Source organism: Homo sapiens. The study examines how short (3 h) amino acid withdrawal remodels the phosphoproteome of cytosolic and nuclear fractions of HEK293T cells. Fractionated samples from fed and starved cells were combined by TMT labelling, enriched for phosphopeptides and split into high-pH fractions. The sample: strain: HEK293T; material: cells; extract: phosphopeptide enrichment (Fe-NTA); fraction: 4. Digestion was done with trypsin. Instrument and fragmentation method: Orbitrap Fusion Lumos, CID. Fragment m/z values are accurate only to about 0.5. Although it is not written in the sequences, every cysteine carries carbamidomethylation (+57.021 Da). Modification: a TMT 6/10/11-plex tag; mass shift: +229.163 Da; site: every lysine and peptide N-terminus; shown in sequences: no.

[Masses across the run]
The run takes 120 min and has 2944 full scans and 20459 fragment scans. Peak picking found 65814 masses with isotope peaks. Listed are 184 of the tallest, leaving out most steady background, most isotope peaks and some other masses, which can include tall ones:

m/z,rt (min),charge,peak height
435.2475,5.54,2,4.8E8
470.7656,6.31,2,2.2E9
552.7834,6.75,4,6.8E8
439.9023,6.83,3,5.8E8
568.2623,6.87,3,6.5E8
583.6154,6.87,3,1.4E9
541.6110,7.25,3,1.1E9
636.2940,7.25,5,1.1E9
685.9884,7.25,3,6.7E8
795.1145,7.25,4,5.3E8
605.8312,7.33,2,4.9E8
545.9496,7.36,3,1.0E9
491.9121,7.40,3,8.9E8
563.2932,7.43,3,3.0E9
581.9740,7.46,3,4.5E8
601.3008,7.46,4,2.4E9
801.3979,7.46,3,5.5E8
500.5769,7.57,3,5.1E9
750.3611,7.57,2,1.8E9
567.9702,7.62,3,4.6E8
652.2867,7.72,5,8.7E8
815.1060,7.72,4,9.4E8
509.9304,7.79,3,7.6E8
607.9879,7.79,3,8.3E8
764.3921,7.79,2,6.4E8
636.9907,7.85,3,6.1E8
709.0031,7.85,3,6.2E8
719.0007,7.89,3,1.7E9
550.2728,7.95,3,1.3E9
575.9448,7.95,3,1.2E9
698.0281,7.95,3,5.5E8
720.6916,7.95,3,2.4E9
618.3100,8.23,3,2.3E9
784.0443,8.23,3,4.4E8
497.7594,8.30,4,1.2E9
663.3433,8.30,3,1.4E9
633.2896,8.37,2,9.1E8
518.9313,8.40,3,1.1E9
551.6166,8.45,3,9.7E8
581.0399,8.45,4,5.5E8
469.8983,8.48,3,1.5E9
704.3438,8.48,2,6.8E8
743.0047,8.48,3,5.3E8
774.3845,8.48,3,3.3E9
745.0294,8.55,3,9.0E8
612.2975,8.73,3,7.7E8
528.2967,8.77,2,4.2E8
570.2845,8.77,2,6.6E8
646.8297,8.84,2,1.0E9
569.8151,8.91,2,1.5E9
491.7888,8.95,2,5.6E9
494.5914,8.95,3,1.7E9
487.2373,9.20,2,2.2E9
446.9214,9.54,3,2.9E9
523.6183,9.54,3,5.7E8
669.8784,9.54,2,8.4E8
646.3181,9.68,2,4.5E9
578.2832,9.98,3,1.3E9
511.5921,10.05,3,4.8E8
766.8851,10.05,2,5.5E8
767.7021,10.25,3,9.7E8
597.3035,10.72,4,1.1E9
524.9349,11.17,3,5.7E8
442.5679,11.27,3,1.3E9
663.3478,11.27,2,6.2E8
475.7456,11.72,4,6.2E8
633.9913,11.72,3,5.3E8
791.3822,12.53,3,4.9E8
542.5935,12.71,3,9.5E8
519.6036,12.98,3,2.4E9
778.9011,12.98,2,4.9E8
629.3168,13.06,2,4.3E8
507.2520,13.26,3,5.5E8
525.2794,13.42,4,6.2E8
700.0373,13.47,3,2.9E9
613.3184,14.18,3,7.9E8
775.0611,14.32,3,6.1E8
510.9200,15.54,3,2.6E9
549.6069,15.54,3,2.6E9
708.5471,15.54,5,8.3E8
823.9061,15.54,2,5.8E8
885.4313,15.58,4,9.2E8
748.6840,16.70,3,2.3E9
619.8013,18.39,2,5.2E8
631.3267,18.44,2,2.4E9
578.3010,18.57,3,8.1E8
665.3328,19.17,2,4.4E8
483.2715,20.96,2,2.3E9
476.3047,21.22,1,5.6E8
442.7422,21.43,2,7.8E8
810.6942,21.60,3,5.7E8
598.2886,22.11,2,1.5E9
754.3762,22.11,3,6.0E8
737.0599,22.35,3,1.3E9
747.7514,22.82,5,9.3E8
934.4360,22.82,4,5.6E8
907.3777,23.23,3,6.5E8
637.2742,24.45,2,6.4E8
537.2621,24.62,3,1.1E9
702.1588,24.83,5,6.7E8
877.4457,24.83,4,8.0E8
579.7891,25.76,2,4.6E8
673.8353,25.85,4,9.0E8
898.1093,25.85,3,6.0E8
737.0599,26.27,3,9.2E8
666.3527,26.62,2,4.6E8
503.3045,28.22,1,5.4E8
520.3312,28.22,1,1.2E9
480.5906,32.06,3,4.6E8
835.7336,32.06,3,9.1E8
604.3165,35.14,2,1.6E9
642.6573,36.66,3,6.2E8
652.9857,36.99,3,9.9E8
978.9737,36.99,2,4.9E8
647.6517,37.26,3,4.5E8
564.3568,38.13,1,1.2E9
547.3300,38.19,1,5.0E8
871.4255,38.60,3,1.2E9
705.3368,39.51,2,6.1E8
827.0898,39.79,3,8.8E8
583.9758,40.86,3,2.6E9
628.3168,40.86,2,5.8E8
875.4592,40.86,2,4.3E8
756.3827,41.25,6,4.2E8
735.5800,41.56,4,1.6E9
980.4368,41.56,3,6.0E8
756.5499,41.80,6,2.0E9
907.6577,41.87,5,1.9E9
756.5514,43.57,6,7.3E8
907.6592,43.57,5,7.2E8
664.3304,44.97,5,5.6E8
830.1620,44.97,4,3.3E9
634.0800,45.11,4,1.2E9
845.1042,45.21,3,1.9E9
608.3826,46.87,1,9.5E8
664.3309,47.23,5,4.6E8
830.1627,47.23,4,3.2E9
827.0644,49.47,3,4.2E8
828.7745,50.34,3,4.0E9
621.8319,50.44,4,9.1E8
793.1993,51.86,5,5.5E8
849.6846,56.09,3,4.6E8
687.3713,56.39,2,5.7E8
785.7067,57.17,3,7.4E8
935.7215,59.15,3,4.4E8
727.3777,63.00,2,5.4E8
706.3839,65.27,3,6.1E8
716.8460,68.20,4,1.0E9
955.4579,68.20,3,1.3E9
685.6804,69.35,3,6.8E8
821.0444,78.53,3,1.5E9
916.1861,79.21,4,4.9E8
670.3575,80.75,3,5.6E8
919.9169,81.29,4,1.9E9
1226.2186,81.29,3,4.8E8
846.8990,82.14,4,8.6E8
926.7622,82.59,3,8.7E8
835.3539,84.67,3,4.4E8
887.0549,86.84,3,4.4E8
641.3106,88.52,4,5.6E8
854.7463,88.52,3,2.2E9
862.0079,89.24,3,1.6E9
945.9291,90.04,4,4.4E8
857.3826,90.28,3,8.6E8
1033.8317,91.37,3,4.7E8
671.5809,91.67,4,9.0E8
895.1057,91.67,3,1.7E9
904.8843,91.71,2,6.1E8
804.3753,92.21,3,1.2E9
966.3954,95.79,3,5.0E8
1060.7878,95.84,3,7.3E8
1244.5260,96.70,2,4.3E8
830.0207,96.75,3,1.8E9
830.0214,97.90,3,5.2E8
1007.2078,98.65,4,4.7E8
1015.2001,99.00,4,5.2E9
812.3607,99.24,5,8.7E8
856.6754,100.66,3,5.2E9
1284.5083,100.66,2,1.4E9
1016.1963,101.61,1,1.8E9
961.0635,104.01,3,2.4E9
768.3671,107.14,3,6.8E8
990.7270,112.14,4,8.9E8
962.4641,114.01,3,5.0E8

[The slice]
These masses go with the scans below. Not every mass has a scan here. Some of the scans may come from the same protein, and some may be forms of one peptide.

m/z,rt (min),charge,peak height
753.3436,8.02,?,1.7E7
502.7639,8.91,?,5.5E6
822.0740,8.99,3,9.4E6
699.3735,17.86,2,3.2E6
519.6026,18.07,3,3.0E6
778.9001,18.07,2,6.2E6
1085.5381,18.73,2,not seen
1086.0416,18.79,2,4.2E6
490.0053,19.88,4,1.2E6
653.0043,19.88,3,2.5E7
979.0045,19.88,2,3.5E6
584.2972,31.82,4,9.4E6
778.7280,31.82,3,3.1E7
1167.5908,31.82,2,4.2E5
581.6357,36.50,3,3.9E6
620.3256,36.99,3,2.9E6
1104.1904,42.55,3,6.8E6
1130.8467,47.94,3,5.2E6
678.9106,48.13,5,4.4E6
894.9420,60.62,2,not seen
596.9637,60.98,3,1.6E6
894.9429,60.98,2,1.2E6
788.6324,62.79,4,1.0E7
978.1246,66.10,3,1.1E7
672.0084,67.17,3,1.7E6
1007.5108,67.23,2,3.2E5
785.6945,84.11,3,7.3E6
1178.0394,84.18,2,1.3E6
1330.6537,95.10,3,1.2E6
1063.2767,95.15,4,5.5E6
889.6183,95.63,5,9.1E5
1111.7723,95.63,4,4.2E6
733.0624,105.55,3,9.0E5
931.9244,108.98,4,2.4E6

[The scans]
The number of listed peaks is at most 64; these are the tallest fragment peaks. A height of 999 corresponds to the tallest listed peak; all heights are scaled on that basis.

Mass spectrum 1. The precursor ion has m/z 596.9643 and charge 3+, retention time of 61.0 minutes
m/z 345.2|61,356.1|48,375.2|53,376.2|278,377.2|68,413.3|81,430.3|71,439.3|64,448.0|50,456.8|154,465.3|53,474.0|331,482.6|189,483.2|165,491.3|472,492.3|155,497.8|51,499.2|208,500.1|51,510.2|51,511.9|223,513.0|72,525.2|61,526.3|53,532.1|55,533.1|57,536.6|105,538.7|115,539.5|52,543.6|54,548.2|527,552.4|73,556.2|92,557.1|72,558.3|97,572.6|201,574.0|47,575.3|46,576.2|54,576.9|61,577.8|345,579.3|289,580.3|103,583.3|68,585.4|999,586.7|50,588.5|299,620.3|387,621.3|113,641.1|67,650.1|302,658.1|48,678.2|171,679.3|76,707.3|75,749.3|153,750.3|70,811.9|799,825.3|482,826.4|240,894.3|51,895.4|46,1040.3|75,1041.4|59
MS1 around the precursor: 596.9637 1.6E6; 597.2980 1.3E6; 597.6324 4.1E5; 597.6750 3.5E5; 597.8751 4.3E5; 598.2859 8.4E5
Matched peaks: {"y1": 376.2, "y2": 491.3, "y3": 620.3, "y4": 749.3, "y5 2+": 439.3, "y6 2+": 482.6, "y7 2+": 556.2, "b2": 510.2, "b4": 678.2, "b5": 825.3, "b5 2+": 413.3, "b6 2+": 456.8, "b8 2+": 585.4, "b9 2+": 650.1, "b10 2+": 707.3, "b6-H2O": 894.3, "b7-H2O 2+": 511.9, "b8-H3PO4 2+": 536.6, "a3": 579.3, "y1 13C": 377.2, "y2 13C": 492.3, "y3 13C": 621.3, "b4 13C": 679.3, "y4 13C": 750.3, "b5 13C": 826.4}
Proposed sequence: LS[Phospho]PAFSQEEDK (0.99)
Source protein: DNA repair protein REV1 (REV1, Q9UBZ9)

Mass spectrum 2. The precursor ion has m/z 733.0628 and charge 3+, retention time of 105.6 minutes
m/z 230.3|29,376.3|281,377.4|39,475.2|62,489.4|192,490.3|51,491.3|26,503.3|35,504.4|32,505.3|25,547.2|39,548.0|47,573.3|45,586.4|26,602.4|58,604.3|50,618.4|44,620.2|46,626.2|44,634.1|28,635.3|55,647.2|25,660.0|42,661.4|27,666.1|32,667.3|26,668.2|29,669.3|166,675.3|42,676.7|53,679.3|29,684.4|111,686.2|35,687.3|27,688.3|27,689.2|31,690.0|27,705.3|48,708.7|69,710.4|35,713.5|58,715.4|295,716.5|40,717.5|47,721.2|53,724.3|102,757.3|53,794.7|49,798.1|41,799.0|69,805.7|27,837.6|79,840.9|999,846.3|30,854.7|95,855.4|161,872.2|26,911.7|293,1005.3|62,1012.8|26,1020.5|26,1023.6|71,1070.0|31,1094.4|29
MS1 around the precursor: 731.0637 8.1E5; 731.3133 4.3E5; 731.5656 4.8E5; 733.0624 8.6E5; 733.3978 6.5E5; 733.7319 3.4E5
Matched peaks: {"y1": 376.3, "y2": 489.4, "y3": 602.4, "y4": 717.5, "b4": 724.3, "b7": 1023.6, "b13 2+": 854.7, "b14 2+": 911.7, "y1 13C": 377.4, "y2 13C": 490.3}
Proposed sequence: DVT[Phospho]VLSVAEEQDLLK (0.60); alternatively DVTVLS[Phospho]VAEEQDLLK (0.30)
Same sequence; the site is what is uncertain.
Source protein: Zinc finger protein 638 (ZNF638, Q14966)

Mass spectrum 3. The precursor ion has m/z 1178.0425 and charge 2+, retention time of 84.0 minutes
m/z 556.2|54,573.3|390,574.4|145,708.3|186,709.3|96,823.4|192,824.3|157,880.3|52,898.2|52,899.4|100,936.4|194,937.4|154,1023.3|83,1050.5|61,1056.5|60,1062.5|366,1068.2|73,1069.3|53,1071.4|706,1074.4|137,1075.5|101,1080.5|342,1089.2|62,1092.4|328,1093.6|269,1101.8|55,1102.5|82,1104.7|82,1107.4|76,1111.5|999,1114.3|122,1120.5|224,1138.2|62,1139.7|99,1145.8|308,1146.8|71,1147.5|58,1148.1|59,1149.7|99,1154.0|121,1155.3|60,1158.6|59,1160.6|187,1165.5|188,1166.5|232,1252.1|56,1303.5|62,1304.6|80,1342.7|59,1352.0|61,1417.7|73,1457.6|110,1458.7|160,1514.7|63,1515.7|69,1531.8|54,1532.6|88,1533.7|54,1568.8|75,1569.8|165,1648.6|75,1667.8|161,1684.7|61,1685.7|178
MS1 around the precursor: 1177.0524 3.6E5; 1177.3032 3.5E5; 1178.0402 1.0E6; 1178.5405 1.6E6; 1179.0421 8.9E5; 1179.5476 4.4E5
Matched peaks: {"y5": 573.3, "y8": 898.2, "y11": 1165.5, "y14": 1532.6, "b4": 708.3, "b5": 823.4, "b6": 936.4, "b11": 1457.6, "y5-NH3": 556.2, "y8-H2O": 880.3, "y10-H2O": 1050.5, "y11-H2O": 1147.5, "y14-NH3": 1515.7, "b8-H3PO4": 1092.4, "b14-H3PO4": 1684.7, "y5 13C": 574.4, "b4 13C": 709.3, "b8-H3PO4 13C": 1093.6, "y14 13C": 1533.7}
Proposed sequence: SIYDDISS[Phospho]PGLGST[Phospho]PLTSR (0.70); alternatively SIYDDISS[Phospho]PGLGS[Phospho]TPLTSR (0.15)
Same sequence; the site is what is uncertain.
Source protein: Nucleoporin NUP35 (NUP35, Q8NFH5)

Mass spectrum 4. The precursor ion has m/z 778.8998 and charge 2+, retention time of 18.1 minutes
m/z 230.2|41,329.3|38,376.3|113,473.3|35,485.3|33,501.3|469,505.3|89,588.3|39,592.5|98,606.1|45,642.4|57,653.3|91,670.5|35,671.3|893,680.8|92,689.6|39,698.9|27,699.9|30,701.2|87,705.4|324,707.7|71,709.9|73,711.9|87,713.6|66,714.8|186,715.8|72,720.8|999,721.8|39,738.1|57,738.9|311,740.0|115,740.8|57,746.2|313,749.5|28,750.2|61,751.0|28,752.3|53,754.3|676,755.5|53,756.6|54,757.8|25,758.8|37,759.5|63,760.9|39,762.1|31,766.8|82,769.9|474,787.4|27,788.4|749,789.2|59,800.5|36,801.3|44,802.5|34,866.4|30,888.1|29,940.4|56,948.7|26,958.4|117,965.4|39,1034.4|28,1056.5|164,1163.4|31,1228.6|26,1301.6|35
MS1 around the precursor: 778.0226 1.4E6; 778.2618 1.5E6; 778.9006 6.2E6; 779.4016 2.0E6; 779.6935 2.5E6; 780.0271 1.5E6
Matched peaks: {"y1": 376.3, "y2": 505.3, "y3": 592.5, "y5": 788.4, "y6 2+": 485.3, "y7": 1056.5, "y9": 1228.6, "b1": 329.3, "b3": 501.3, "b4": 588.3, "b6": 866.4, "b7": 965.4, "y7-H3PO4": 958.4, "b5-H3PO4": 671.3, "b8-H2O": 1034.4, "a3": 473.3, "precursor-H2O 2+": 769.9, "y5 13C": 789.2}
Proposed sequence: VGDST[Phospho]PVSEK (0.98)
Source protein: Golgi reassembly-stacking protein 2 (GORASP2, Q9H8Y8)

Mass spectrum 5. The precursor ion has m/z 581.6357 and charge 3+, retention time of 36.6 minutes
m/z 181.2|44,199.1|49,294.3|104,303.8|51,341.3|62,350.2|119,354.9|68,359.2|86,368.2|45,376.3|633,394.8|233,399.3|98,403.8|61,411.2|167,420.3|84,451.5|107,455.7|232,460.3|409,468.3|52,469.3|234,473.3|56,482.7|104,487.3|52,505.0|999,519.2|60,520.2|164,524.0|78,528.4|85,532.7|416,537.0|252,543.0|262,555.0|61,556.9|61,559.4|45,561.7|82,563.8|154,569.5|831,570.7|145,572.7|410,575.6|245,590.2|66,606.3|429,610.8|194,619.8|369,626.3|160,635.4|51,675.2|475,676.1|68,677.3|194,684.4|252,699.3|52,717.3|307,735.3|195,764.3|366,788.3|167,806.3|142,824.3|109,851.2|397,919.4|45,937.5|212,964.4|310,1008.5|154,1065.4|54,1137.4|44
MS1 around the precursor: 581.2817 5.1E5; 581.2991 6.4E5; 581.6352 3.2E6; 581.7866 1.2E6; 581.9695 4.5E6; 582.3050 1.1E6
Matched peaks: {"y1": 376.3, "y3": 606.3, "y3 2+": 303.8, "y4": 735.3, "y4 2+": 368.2, "y5": 806.3, "y6": 919.4, "y6 2+": 460.3, "y8 2+": 559.4, "b2": 468.3, "b4": 626.3, "b6": 824.3, "b7": 937.5, "b7 2+": 469.3, "b8": 1008.5, "b9": 1137.4, "b9 2+": 569.5, "b10 2+": 619.8, "b11 2+": 684.4, "y1-NH3": 359.2, "y2-H2O": 487.3, "y5-H2O": 788.3, "b7-H3PO4 2+": 420.3, "b8-H3PO4 2+": 455.7, "b9-H3PO4 2+": 520.2, "b10-H3PO4 2+": 570.7, "b10-H2O 2+": 610.8, "b11-H3PO4 2+": 635.4, "b11-H2O 2+": 675.2, "b8 2+ or y2": 505.0, "precursor-H2O 3+": 575.6}
Proposed sequence: S[Phospho]ASAPTLAETEK (0.65); alternatively SAS[Phospho]APTLAETEK (0.35)
Same sequence; the site is what is uncertain.
Source protein: Isoform 2 of Liprin-beta-1 (PPFIBP1, Q86W92-2)

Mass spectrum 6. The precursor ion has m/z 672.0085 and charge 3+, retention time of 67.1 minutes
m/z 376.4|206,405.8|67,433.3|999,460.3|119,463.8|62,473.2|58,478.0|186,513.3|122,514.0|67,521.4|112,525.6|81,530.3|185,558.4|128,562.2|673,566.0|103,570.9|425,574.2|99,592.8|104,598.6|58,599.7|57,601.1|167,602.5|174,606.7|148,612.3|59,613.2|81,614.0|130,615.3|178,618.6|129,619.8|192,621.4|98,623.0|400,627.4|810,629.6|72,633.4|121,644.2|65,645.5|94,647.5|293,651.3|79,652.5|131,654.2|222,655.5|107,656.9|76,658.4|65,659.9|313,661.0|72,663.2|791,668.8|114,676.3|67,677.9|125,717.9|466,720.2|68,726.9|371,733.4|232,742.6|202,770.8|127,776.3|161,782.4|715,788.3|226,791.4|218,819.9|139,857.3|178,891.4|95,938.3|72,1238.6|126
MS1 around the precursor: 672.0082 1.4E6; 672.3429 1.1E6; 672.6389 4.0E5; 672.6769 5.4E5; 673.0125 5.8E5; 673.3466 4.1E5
Matched peaks: {"y1": 376.4, "y2": 433.3, "y3": 562.2, "y4": 663.2, "y5": 776.3, "y6": 891.4, "y8 2+": 530.3, "y9 2+": 614.0, "b5": 788.3, "b9": 1238.6, "b9 2+": 619.8, "b10 2+": 676.3, "b11 2+": 726.9, "b12 2+": 791.4, "y10-H3PO4 2+": 621.4, "b6-H3PO4": 857.3, "b6-NH3": 938.3, "b8-H3PO4 2+": 513.3, "b9-H3PO4 2+": 570.9, "b10-H3PO4 2+": 627.4, "b11-H3PO4 2+": 677.9, "b11-H2O 2+": 717.9, "b12-H3PO4 2+": 742.6, "b12-H2O 2+": 782.4, "b13-H3PO4 2+": 770.8}
Proposed sequence: ESTQLS[Phospho]PADLTEGK (0.98)
Source protein: RNA cytosine C(5)-methyltransferase NSUN2 (NSUN2, Q08J23)

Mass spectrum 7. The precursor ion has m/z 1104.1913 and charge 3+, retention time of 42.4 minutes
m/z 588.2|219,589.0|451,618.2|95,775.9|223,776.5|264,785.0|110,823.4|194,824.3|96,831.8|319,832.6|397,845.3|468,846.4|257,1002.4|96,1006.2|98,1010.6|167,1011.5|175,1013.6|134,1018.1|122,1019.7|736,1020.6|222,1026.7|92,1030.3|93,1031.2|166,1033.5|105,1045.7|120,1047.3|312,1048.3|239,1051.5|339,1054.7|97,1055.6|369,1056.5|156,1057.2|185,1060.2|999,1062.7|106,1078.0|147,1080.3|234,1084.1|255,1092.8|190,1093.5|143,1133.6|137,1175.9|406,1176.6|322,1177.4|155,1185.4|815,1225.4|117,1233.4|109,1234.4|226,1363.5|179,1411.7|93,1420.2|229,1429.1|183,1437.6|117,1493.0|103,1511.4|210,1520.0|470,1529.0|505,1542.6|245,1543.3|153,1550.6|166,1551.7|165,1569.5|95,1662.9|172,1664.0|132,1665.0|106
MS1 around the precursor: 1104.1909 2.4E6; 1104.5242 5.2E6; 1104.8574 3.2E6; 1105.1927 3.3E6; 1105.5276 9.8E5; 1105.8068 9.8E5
Matched peaks: {"y3": 618.2, "y6": 1175.9, "y10": 1662.9, "y13 2+": 1054.7, "y20 2+": 1420.2, "b6": 845.3, "b8": 1047.3, "y13-H2O 2+": 1045.7, "b12-H3PO4": 1550.6, "b12-H3PO4 2+": 775.9, "b16-H3PO4 2+": 1019.7, "b6 13C": 846.4, "b8 13C": 1048.3, "b12-H3PO4 13C": 1551.7, "y10 13C": 1664.0}
Proposed sequence: QNGSNDSDRYS[Phospho]DNEEDSKIELK (0.80); alternatively QNGSNDS[Phospho]DRYSDNEEDSKIELK (0.15)
Same sequence; the site is what is uncertain.
Source protein: Lamina-associated polypeptide 2, isoforms beta/gamma (TMPO, P42167)

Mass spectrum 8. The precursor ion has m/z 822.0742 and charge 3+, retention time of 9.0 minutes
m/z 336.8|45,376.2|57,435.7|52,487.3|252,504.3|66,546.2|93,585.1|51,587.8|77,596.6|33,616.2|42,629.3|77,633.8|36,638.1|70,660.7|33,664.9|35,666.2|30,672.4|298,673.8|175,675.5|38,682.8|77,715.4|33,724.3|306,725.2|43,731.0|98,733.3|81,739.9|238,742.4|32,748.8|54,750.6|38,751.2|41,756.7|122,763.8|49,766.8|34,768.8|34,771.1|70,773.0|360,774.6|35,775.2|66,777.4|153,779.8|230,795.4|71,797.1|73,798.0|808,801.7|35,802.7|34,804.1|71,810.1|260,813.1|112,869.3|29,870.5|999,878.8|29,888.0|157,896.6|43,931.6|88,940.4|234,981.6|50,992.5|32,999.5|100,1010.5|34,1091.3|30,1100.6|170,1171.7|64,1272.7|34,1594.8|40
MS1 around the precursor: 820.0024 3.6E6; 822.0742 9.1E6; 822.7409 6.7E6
Matched peaks: {"y1": 376.2, "y2": 504.3, "y4": 672.4, "y6": 870.5, "y6 2+": 435.7, "y7": 999.5, "y8": 1100.6, "y9": 1171.7, "y10": 1272.7, "y13 2+": 779.8, "y16 2+": 940.4, "b3": 585.1, "b8 2+": 546.2, "b11 2+": 682.8, "b12 2+": 733.3, "b13": 1594.8, "b13 2+": 798.0, "y7-H2O": 981.6, "y12-H2O 2+": 742.4, "y16-H2O 2+": 931.6, "b9-H2O 2+": 587.8, "b11-H3PO4 2+": 633.8, "b11-H2O 2+": 673.8, "b12-H2O 2+": 724.3, "b13-H3PO4 2+": 748.8, "b15-H2O 2+": 888.0, "b16-H3PO4 2+": 896.6, "y2-NH3 or b3-H3PO4": 487.3}
Proposed sequence: SS[Phospho]TPSHGQTTATEPTPAQK (0.40); alternatively S[Phospho]STPSHGQTTATEPTPAQK (0.25); alternatively SST[Phospho]PSHGQTTATEPTPAQK (0.25); alternatively SSTPS[Phospho]HGQTTATEPTPAQK (0.05)
Same sequence; the site is what is uncertain.
Source protein: B-cell CLL/lymphoma 9 protein (BCL9, O00512)

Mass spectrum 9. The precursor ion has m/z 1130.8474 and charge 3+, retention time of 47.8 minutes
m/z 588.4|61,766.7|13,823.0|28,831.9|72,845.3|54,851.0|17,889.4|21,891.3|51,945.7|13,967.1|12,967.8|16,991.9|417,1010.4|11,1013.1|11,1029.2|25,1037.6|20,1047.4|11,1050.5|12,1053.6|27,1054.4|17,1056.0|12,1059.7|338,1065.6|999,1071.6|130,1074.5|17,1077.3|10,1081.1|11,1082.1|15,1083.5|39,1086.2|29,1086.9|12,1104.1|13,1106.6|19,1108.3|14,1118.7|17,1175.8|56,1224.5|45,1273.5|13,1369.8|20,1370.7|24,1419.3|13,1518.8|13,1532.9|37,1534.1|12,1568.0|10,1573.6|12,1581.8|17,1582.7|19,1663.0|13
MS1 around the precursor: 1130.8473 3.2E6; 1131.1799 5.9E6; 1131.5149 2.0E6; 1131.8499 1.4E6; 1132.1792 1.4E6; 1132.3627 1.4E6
Matched peaks: {"y6": 1175.8, "y10 2+": 831.9, "y11 2+": 889.4, "b6": 845.3, "y5-NH3": 1071.6, "y14-H3PO4 2+": 1083.5, "y16-H3PO4 2+": 1224.5, "b16-H3PO4 2+": 1059.7}
Proposed sequence: QNGSNDS[Phospho]DRYS[Phospho]DNEEDSKIELK (0.60); alternatively QNGSNDSDRY[Phospho]S[Phospho]DNEEDSKIELK (0.20); alternatively QNGSNDS[Phospho]DRY[Phospho]SDNEEDSKIELK (0.10)
Same sequence; the site is what is uncertain.
Source protein: Lamina-associated polypeptide 2, isoforms beta/gamma (TMPO, P42167)

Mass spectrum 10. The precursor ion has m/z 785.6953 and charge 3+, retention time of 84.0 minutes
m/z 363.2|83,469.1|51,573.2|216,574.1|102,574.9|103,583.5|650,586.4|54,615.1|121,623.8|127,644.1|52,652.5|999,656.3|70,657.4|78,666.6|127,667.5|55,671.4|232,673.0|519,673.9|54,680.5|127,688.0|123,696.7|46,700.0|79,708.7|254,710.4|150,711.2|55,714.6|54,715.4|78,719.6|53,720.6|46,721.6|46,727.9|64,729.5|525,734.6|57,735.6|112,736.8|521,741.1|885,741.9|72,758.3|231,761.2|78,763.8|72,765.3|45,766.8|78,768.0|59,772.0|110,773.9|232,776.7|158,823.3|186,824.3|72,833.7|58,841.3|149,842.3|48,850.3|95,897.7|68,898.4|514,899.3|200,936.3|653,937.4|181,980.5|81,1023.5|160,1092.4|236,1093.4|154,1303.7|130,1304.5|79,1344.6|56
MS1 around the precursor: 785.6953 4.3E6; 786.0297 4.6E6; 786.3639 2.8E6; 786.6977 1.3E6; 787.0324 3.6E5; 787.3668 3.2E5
Matched peaks: {"y3": 363.2, "y5": 573.2, "y7": 841.3, "y8": 898.4, "y11 2+": 583.5, "y12 2+": 666.6, "y13 2+": 710.4, "y14 2+": 766.8, "b5": 823.3, "b6": 936.3, "b7": 1023.5, "b10": 1344.6, "b10 2+": 673.0, "b11 2+": 729.5, "y6-H3PO4": 656.3, "b8-H3PO4": 1092.4, "b10-H3PO4 2+": 623.8, "b11-H3PO4 2+": 680.5, "y5 13C": 574.1, "y7 13C": 842.3, "y8 13C": 899.3, "b6 13C": 937.4, "b8-H3PO4 13C": 1093.4}
Proposed sequence: SIYDDISS[Phospho]PGLGST[Phospho]PLTSR (0.55); alternatively SIYDDISS[Phospho]PGLGS[Phospho]TPLTSR (0.40)
Same sequence; the site is what is uncertain.
Source protein: Nucleoporin NUP35 (NUP35, Q8NFH5)

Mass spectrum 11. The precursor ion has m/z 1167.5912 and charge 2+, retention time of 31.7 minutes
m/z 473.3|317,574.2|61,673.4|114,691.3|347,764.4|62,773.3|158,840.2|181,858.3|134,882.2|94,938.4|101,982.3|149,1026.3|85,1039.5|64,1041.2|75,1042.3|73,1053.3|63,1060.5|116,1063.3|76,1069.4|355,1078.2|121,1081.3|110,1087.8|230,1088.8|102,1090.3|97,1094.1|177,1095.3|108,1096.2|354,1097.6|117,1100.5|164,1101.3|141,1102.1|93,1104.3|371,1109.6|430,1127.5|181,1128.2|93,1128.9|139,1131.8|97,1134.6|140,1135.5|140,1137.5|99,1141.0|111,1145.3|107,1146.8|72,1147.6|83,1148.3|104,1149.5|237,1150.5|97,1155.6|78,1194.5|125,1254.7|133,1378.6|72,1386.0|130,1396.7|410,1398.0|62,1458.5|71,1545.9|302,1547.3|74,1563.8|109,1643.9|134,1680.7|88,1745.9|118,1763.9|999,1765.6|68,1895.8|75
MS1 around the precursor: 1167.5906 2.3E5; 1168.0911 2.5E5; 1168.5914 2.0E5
Matched peaks: {"y2": 473.3, "y5": 938.4, "y11": 1643.9, "b5": 691.3, "b9": 1194.5, "b11": 1396.7, "b13": 1680.7, "y4-H2O": 764.4, "y8-H3PO4": 1155.6, "y9-H3PO4": 1254.7, "y11-H3PO4": 1545.9, "b5-H2O": 673.4, "b11-H2O": 1378.6, "b14-H3PO4": 1763.9}
Proposed sequence: ASTSDYQVISDRQT[Phospho]PK (0.98)
Source protein: Nucleoporin NUP35 (NUP35, Q8NFH5)

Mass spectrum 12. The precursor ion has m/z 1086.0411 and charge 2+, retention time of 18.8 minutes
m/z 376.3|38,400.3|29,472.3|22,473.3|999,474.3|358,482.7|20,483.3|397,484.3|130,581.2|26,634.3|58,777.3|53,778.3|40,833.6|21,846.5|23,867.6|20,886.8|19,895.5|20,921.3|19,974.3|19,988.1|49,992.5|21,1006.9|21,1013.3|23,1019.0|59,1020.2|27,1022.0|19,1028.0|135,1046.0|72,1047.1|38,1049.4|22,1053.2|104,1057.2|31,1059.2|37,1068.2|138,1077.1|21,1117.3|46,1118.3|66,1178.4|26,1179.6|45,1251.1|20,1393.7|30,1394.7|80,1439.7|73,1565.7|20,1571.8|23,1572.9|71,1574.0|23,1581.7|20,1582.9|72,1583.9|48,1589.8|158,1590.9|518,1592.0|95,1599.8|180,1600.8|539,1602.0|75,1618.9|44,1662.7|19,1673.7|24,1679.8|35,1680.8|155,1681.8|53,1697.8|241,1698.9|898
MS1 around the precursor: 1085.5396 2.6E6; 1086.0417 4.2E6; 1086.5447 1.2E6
Matched peaks: {"y1": 376.3, "y2": 473.3, "y6": 833.6, "y12": 1393.7, "y14": 1589.8, "b2": 400.3, "b3": 581.2, "b5": 777.3, "b7": 992.5, "b8": 1049.4, "b14": 1582.9, "b15": 1697.8, "y14-H2O": 1571.8, "y14-NH3": 1572.9, "b3-H3PO4": 483.3, "b6-H2O": 846.5, "b14-NH3": 1565.7, "b15-H3PO4": 1599.8, "b15-H2O": 1679.8, "b15-NH3": 1680.8, "y2 13C": 474.3, "b3-H3PO4 13C": 484.3, "y14-NH3 13C": 1574.0, "b14 13C": 1583.9, "b15-NH3 13C": 1681.8}
Proposed sequence: AVT[Phospho]PVSQGSNSSSADPK selected as M+1 (0.98)
Source protein: B-cell CLL/lymphoma 9 protein (BCL9, O00512)

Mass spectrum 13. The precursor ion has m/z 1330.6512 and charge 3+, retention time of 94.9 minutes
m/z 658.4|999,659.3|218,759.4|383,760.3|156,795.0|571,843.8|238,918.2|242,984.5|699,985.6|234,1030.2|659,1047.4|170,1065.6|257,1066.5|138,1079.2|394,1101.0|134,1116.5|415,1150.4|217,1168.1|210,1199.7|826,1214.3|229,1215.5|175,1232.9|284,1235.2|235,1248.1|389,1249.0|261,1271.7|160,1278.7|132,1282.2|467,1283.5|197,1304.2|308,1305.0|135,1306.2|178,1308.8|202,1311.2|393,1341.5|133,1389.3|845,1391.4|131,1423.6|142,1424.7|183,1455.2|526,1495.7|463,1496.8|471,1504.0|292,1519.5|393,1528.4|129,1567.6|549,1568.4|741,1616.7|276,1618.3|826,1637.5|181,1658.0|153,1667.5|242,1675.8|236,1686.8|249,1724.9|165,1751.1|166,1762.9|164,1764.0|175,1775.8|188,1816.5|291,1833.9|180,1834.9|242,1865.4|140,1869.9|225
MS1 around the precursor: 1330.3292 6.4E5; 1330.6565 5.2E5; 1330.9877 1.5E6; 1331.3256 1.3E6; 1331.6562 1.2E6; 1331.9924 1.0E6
Matched peaks: {"y9": 1047.4, "y10": 1214.3, "y12 2+": 843.8, "y16 2+": 1079.2, "y19 2+": 1199.7, "y20 2+": 1248.1, "y21 2+": 1283.5, "y24 2+": 1455.2, "y25 2+": 1504.0, "y27 2+": 1567.6, "y28 2+": 1616.7, "b4": 658.4, "b5": 759.4, "b8": 984.5, "b12": 1424.7, "b13": 1495.7, "b16": 1762.9, "b17": 1833.9, "y10-H3PO4": 1116.5, "y12-H3PO4 2+": 795.0, "y17-H3PO4 2+": 1065.6, "y18-H3PO4 2+": 1101.0, "b24-H3PO4 2+": 1423.6, "b28-H3PO4 2+": 1637.5, "b29 2+ or b30-H3PO4 2+": 1751.1, "b4 13C": 659.3, "b5 13C": 760.3, "b8 13C": 985.6, "y10 13C": 1215.5, "b13 13C": 1496.8, "b16 13C": 1764.0, "b17 13C": 1834.9}
Proposed sequence: LTVDTPGAPETLAPVAAPEEDKDS[Phospho]EAEVEVESR (0.70); alternatively LTVDTPGAPETLAPVAAPEEDKDSEAEVEVES[Phospho]R (0.25)
Same sequence; the site is what is uncertain.
Source protein: Ski oncogene (SKI, P12755)

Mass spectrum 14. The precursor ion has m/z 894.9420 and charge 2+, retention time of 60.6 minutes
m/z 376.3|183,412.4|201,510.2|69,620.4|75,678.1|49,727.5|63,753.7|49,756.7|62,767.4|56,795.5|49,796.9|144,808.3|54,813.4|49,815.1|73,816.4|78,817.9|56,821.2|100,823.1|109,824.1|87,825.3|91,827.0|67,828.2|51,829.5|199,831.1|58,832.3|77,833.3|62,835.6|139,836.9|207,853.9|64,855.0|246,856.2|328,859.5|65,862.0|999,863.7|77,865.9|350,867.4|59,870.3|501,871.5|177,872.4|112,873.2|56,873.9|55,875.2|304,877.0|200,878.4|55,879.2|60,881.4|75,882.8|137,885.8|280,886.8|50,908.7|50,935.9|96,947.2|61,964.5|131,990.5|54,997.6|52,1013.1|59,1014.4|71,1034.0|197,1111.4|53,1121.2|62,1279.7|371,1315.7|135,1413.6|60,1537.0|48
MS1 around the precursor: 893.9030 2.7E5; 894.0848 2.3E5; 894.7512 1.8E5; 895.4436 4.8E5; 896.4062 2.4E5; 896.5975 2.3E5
Same neutral mass as scan 1, in a different charge state and at about the same time. Shared peaks include scan 1's b2, b5, y1 and y3.
Matched peaks: {"y1": 376.3, "y3": 620.4, "y6": 964.5, "y9": 1279.7, "b2": 510.2, "b5": 825.3, "b10": 1413.6, "y5-H2O": 859.5, "b2-H3PO4": 412.4, "b5-H3PO4": 727.5, "b10-H3PO4": 1315.7, "precursor-H2O 2+": 885.8}
Proposed sequence: LS[Phospho]PAFSQEEDK (0.99)
Source protein: DNA repair protein REV1 (REV1, Q9UBZ9)

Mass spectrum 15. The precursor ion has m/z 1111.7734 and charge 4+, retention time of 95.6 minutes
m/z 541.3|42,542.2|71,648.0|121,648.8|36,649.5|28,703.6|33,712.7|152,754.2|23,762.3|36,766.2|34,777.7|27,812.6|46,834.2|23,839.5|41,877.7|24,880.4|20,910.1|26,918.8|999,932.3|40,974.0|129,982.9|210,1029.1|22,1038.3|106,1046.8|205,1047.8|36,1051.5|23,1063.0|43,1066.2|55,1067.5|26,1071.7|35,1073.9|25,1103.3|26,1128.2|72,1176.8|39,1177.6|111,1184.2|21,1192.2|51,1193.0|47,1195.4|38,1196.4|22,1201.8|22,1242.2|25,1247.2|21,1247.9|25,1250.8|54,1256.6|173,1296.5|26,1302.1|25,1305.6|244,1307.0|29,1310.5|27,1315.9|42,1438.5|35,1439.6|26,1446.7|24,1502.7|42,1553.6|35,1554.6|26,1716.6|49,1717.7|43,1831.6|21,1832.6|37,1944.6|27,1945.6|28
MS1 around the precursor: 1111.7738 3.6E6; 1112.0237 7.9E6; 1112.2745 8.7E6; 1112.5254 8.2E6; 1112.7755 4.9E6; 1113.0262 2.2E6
Matched peaks: {"y5": 541.3, "y10 2+": 648.0, "y11 2+": 712.7, "y15 2+": 918.8, "y16 2+": 982.9, "y17 2+": 1046.8, "y18 2+": 1103.3, "y20 2+": 1250.8, "b4": 766.2, "b6": 880.4, "b9": 1195.4, "b10": 1310.5, "b11": 1438.5, "b12": 1553.6, "b13": 1716.6, "b14": 1831.6, "b15": 1944.6, "y22-H3PO4 2+": 1315.9, "b17-H3PO4 2+": 1071.7, "b19-H3PO4 2+": 1192.2, "y17-NH3 2+ or a8": 1038.3, "b9 13C": 1196.4, "b11 13C": 1439.6, "b12 13C": 1554.6, "b13 13C": 1717.7, "b15 13C": 1945.6}
Proposed sequence: YDEEGGGEEDQDYDLS[Phospho]QLQQPDTVEPDAIKPVGIR (0.99)
Source protein: Cadherin-2 (CDH2, P19022)

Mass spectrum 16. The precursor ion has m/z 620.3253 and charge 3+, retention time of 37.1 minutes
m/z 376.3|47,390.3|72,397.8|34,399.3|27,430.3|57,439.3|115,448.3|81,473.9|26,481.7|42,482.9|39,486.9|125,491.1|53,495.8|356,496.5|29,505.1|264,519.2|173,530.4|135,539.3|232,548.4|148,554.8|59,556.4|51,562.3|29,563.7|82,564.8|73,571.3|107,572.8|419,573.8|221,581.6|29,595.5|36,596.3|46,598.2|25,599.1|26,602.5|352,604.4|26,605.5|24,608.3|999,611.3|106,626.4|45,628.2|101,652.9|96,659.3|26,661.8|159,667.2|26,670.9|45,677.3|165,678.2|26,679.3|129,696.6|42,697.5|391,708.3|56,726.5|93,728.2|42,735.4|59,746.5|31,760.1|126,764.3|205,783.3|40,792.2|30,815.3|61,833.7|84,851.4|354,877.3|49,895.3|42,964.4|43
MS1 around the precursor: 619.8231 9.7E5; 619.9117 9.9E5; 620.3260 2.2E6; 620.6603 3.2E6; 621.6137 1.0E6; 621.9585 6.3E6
Matched peaks: no assignments
Proposed sequence: unknown

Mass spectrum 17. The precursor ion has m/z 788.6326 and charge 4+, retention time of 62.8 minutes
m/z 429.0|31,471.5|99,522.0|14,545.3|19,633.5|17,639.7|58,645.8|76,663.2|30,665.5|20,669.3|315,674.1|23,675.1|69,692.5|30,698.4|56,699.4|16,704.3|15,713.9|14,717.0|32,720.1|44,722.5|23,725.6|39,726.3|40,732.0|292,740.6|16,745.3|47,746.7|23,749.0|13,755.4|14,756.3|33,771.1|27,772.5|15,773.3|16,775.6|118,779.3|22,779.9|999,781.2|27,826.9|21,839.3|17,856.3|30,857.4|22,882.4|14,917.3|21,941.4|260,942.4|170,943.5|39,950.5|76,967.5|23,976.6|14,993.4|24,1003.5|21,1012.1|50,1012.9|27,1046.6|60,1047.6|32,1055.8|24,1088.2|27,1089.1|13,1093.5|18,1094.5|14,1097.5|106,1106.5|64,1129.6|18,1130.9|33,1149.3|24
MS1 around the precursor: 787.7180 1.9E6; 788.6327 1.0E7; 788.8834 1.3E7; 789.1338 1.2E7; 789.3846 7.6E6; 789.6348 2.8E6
Matched peaks: {"y6": 745.3, "y8": 941.4, "y8 2+": 471.5, "b4": 726.3, "b17 2+": 1012.1, "b19-NH3 2+ or b19-H2O 2+": 1097.5, "y8 13C": 942.4}
Proposed sequence: M[Oxidation]APT[Phospho]PIPTRSPSDSSTASTPVAEQIER (0.35); alternatively M[Oxidation]APTPIPTRS[Phospho]PSDSSTASTPVAEQIER (0.30); alternatively M[Oxidation]APTPIPTRSPS[Phospho]DSSTASTPVAEQIER (0.10); alternatively M[Oxidation]APTPIPT[Phospho]RSPSDSSTASTPVAEQIER (0.10)
Same sequence; the site is what is uncertain.
Source protein: Drebrin (DBN1, Q16643)

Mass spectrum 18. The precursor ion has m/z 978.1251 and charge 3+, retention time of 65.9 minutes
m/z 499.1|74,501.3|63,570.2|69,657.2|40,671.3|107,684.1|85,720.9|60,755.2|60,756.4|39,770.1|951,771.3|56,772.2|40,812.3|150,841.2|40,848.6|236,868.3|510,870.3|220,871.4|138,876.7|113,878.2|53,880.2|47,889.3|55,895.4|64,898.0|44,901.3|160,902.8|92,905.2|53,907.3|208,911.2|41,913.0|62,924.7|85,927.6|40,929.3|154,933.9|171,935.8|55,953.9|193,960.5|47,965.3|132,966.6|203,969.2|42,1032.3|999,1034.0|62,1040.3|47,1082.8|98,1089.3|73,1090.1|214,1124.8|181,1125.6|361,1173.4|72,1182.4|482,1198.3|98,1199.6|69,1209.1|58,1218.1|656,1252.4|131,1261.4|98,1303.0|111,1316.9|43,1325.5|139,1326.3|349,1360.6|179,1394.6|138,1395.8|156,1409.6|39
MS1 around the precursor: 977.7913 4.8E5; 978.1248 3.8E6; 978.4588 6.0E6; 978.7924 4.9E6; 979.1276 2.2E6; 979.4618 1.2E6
Matched peaks: {"y4": 499.1, "y5": 570.2, "y6": 684.1, "y7": 755.2, "y8": 870.3, "y9": 969.2, "y10": 1040.3, "y12": 1198.3, "y14": 1394.6, "y15 2+": 876.7, "y19 2+": 1082.8, "y23 2+": 1303.0, "b3": 501.3, "b7": 965.3, "b10 2+": 770.1, "b12 2+": 868.3, "b16 2+": 1032.3, "b17 2+": 1090.1, "b19 2+": 1182.4, "b20 2+": 1218.1, "b21 2+": 1261.4, "b22 2+": 1325.5, "y7-H3PO4": 657.2, "y13-H3PO4": 1199.6, "b5-H3PO4": 671.3, "b10-H3PO4 2+": 720.9, "b14-H3PO4 2+": 898.0, "b15-H3PO4 2+": 933.9, "b23-H3PO4 2+": 1360.6}
Proposed sequence: VGDST[Phospho]PVSEKPVSAAVDANASES[Phospho]P (0.55); alternatively VGDS[Phospho]TPVSEKPVSAAVDANASES[Phospho]P (0.35)
Same sequence; the site is what is uncertain.
Source protein: Golgi reassembly-stacking protein 2 (GORASP2, Q9H8Y8)

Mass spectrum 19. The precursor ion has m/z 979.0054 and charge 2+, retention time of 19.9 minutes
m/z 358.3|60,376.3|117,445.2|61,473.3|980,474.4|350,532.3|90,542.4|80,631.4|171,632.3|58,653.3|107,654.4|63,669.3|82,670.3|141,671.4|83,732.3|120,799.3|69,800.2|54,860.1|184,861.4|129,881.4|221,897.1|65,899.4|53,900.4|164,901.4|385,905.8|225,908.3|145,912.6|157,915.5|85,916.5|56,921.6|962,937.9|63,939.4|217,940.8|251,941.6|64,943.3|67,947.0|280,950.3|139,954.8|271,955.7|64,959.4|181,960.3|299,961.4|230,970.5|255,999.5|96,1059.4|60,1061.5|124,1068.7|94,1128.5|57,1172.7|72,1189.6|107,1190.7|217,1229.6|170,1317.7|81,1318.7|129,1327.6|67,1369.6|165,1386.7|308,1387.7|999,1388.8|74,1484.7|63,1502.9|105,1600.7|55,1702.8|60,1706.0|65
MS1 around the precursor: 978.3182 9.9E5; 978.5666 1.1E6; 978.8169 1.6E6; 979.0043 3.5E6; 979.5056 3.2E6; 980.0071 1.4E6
Matched peaks: {"y1": 376.3, "y2": 473.3, "y5": 897.1, "b2": 445.2, "b3": 532.3, "b4": 631.4, "b5": 732.3, "b7": 959.4, "b9": 1189.6, "b10": 1317.7, "b11": 1484.7, "y3-H3PO4": 542.4, "y4-H3PO4": 670.3, "y5-H3PO4": 799.3, "y6-H3PO4": 900.4, "y7-H3PO4": 999.5, "y10-H3PO4": 1327.6, "b11-H3PO4": 1386.7, "y2 13C": 474.4, "b4 13C": 632.3}
Proposed sequence: QSSVTQVTEQS[Phospho]PK (0.99)
Source protein: Zinc finger protein 638 (ZNF638, Q14966)

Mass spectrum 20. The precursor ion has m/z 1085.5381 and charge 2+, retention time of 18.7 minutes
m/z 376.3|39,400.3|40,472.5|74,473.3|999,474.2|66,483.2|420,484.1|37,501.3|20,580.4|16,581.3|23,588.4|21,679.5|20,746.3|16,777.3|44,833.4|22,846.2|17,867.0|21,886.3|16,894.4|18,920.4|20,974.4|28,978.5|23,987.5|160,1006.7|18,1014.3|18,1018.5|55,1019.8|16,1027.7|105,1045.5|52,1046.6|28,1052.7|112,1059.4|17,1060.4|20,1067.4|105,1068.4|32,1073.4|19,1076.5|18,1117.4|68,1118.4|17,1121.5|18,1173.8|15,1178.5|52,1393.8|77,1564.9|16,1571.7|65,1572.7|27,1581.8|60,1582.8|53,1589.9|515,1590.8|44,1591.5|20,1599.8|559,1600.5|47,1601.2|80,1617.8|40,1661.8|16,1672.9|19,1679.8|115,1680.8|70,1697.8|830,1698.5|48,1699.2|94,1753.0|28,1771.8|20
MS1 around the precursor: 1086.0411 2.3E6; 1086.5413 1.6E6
Matched peaks: {"y1": 376.3, "y2": 473.3, "y3": 588.4, "y6": 833.4, "y7": 920.4, "y10": 1178.5, "y12": 1393.8, "y14": 1589.9, "b2": 400.3, "b3": 581.3, "b5": 777.3, "b14": 1582.8, "b15": 1697.8, "y14-H2O": 1571.7, "y15-H3PO4": 1672.9, "y15-H2O": 1753.0, "b3-H3PO4": 483.2, "b4-H3PO4": 580.4, "b5-H3PO4": 679.5, "b7-H3PO4": 894.4, "b7-H2O": 974.4, "b15-H3PO4": 1599.8, "b15-H2O": 1679.8, "y2 13C": 474.2, "b3-H3PO4 13C": 484.1, "y14 13C": 1590.8}
Proposed sequence: AVT[Phospho]PVSQGSNSSSADPK (0.99)
Source protein: B-cell CLL/lymphoma 9 protein (BCL9, O00512)

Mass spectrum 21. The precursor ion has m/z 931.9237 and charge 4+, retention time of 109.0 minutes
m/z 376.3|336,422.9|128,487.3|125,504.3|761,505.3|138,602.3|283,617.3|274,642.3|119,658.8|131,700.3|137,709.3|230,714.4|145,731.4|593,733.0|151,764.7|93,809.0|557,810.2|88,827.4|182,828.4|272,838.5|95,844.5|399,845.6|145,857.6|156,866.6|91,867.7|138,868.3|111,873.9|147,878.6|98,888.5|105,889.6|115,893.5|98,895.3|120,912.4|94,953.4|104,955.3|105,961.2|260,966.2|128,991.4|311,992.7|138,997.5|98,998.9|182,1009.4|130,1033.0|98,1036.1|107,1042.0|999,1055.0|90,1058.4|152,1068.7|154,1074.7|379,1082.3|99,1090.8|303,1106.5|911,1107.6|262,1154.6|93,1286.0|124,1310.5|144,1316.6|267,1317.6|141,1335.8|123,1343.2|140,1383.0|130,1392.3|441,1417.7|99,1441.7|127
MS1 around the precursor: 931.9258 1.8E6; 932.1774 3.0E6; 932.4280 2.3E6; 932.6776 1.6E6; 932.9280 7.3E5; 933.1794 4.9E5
Matched peaks: {"y1": 376.3, "y2": 504.3, "y3": 617.3, "y4": 731.4, "y5": 844.5, "y5 2+": 422.9, "y14 2+": 997.5, "y15 2+": 1055.0, "y16 2+": 1090.8, "y20 2+": 1310.5, "b4": 642.3, "b6": 828.4, "b7": 991.4, "b8": 1106.5, "b10": 1316.6, "b11": 1417.7, "b13 2+": 809.0, "b14 2+": 866.6, "y4-NH3": 714.4, "b14-H2O 2+": 857.6, "b21-H3PO4 2+": 1286.0, "b23-H3PO4 2+": 1392.3, "y17 2+ or y8-NH3": 1154.6, "y2 13C": 505.3, "y5 13C": 845.6, "b8 13C": 1107.6, "b10 13C": 1317.6}
Proposed sequence: SPDLGEYDPLTQADS[Phospho]DES[Phospho]EDDLVLNLQK (0.98)
Source protein: Protein FAM234B (FAM234B, A2RU67)

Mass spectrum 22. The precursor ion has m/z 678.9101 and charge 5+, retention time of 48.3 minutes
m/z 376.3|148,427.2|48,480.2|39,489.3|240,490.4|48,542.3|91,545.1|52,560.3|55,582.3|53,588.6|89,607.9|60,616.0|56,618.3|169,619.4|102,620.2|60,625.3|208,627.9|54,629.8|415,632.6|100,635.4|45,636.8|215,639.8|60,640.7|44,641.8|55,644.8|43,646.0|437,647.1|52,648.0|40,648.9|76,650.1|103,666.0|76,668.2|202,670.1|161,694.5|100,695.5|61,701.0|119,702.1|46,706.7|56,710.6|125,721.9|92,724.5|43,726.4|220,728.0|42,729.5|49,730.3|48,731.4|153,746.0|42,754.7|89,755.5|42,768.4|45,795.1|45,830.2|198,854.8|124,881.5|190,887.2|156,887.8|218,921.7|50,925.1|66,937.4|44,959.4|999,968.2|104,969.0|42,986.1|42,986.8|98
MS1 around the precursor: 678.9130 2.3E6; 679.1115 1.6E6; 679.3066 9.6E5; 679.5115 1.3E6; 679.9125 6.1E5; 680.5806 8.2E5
Matched peaks: {"y1": 376.3, "y2": 489.3, "y3": 618.3, "y4": 731.4, "y6 2+": 588.6, "y7 2+": 646.0, "y8 2+": 710.6, "b5": 730.3, "b14 2+": 986.8, "b14-H3PO4 2+": 937.4, "y17 3+ or b18 3+": 887.8, "y2 13C": 490.4}
Proposed sequence: QNGSNDS[Phospho]DRYS[Phospho]DNEEDSKIELK (0.35); alternatively QNGS[Phospho]NDSDRYS[Phospho]DNEEDSKIELK (0.15); alternatively QNGS[Phospho]NDS[Phospho]DRYSDNEEDSKIELK (0.15); alternatively QNGSNDS[Phospho]DRY[Phospho]SDNEEDSKIELK (0.10)
Same sequence; the site is what is uncertain.
Source protein: Lamina-associated polypeptide 2, isoforms beta/gamma (TMPO, P42167), if the peptide is right

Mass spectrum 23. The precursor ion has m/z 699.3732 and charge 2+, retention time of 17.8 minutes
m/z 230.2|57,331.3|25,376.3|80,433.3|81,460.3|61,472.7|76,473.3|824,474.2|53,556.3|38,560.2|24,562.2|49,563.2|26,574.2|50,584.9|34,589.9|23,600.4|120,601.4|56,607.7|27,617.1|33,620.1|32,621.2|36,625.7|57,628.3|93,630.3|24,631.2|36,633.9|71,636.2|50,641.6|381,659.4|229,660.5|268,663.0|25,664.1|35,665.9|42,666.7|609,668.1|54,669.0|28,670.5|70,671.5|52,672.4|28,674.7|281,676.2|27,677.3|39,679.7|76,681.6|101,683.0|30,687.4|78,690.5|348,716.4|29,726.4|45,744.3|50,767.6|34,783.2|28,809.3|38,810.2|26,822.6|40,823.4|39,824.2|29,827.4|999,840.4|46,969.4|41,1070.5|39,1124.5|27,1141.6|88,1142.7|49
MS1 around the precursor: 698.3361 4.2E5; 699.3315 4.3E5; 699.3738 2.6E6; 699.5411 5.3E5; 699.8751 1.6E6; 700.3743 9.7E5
Matched peaks: {"y1": 376.3, "y2": 473.3, "y4": 767.6, "b1": 331.3, "b2": 460.3, "b3": 574.2, "b5": 744.3, "y7-H3PO4": 969.4, "b6-H3PO4": 827.4, "precursor-H2O 2+": 690.5, "y2 13C": 474.2}
Proposed sequence: TENGLT[Phospho]PK (0.95)
Source protein: Cyclic AMP-dependent transcription factor ATF-6 alpha (ATF6, P18850)

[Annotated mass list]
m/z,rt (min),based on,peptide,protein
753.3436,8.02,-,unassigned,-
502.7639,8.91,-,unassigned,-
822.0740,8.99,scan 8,SS[Phospho]TPSHGQTTATEPTPAQK (site uncertain),BCL9
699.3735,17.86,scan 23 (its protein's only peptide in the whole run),TENGLT[Phospho]PK,ATF6 (rests on one peptide)
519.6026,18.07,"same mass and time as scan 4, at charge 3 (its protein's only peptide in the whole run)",VGDST[Phospho]PVSEK,GORASP2 (rests on one peptide)
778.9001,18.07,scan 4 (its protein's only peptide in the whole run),VGDST[Phospho]PVSEK,GORASP2 (rests on one peptide)
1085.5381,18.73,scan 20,AVT[Phospho]PVSQGSNSSSADPK,BCL9
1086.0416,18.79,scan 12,AVT[Phospho]PVSQGSNSSSADPK selected as M+1,BCL9
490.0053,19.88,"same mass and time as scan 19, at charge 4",QSSVTQVTEQS[Phospho]PK,ZNF638
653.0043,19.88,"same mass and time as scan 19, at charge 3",QSSVTQVTEQS[Phospho]PK,ZNF638
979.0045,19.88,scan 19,QSSVTQVTEQS[Phospho]PK,ZNF638
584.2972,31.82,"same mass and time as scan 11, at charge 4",ASTSDYQVISDRQT[Phospho]PK,NUP35
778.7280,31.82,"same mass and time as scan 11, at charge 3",ASTSDYQVISDRQT[Phospho]PK,NUP35
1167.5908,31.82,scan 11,ASTSDYQVISDRQT[Phospho]PK,NUP35
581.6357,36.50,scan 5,S[Phospho]ASAPTLAETEK (site uncertain),PPFIBP1
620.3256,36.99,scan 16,unassigned,-
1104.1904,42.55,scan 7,QNGSNDSDRYS[Phospho]DNEEDSKIELK (site uncertain),TMPO
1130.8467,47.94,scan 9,QNGSNDS[Phospho]DRYS[Phospho]DNEEDSKIELK (site uncertain),TMPO
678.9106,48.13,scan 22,QNGSNDS[Phospho]DRYS[Phospho]DNEEDSKIELK (only a guess),"TMPO, if the peptide is right"
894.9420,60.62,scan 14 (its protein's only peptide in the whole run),LS[Phospho]PAFSQEEDK,REV1 (rests on one peptide)
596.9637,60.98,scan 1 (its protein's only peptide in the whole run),LS[Phospho]PAFSQEEDK,REV1 (rests on one peptide)
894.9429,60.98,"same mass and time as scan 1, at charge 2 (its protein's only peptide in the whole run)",LS[Phospho]PAFSQEEDK,REV1 (rests on one peptide)
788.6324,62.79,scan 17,M[Oxidation]APT[Phospho]PIPTRSPSDSSTASTPVAEQIER (site uncertain),DBN1
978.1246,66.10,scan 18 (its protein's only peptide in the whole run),VGDST[Phospho]PVSEKPVSAAVDANASES[Phospho]P (site uncertain),GORASP2 (rests on one peptide)
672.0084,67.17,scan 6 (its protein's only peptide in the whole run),ESTQLS[Phospho]PADLTEGK,NSUN2 (rests on one peptide)
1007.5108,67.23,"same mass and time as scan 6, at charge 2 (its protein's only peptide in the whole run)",ESTQLS[Phospho]PADLTEGK,NSUN2 (rests on one peptide)
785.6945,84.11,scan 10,SIYDDISS[Phospho]PGLGST[Phospho]PLTSR (site uncertain),NUP35
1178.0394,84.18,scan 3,SIYDDISS[Phospho]PGLGST[Phospho]PLTSR (site uncertain),NUP35
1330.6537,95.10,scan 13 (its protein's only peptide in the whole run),LTVDTPGAPETLAPVAAPEEDKDS[Phospho]EAEVEVESR (site uncertain),SKI (rests on one peptide)
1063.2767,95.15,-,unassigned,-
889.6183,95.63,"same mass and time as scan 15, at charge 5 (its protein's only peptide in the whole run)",YDEEGGGEEDQDYDLS[Phospho]QLQQPDTVEPDAIKPVGIR,CDH2 (rests on one peptide)
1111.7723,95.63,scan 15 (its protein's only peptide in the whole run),YDEEGGGEEDQDYDLS[Phospho]QLQQPDTVEPDAIKPVGIR,CDH2 (rests on one peptide)
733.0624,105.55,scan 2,DVT[Phospho]VLSVAEEQDLLK (site uncertain),ZNF638
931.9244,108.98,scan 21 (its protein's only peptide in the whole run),SPDLGEYDPLTQADS[Phospho]DES[Phospho]EDDLVLNLQK,FAM234B (rests on one peptide)

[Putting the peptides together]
- Scans 2 and 19: 2 peptides of Zinc finger protein 638 (ZNF638, Q14966). These scans cover residues 118-130 and 1662-1676 of its 1978 residues.
- Scans 3, 10 and 11: 2 peptides of Nucleoporin NUP35 (NUP35, Q8NFH5). These scans cover residues 93-111 and 295-310 of its 326 residues.
- Scans 4 and 18: 2 peptides of Golgi reassembly-stacking protein 2 (GORASP2, Q9H8Y8). These scans cover residues 429-452 of its 452 residues.
- Scans 8, 12 and 20: 2 peptides of B-cell CLL/lymphoma 9 protein (BCL9, O00512). These scans cover residues 153-171 and 313-329 of its 1426 residues.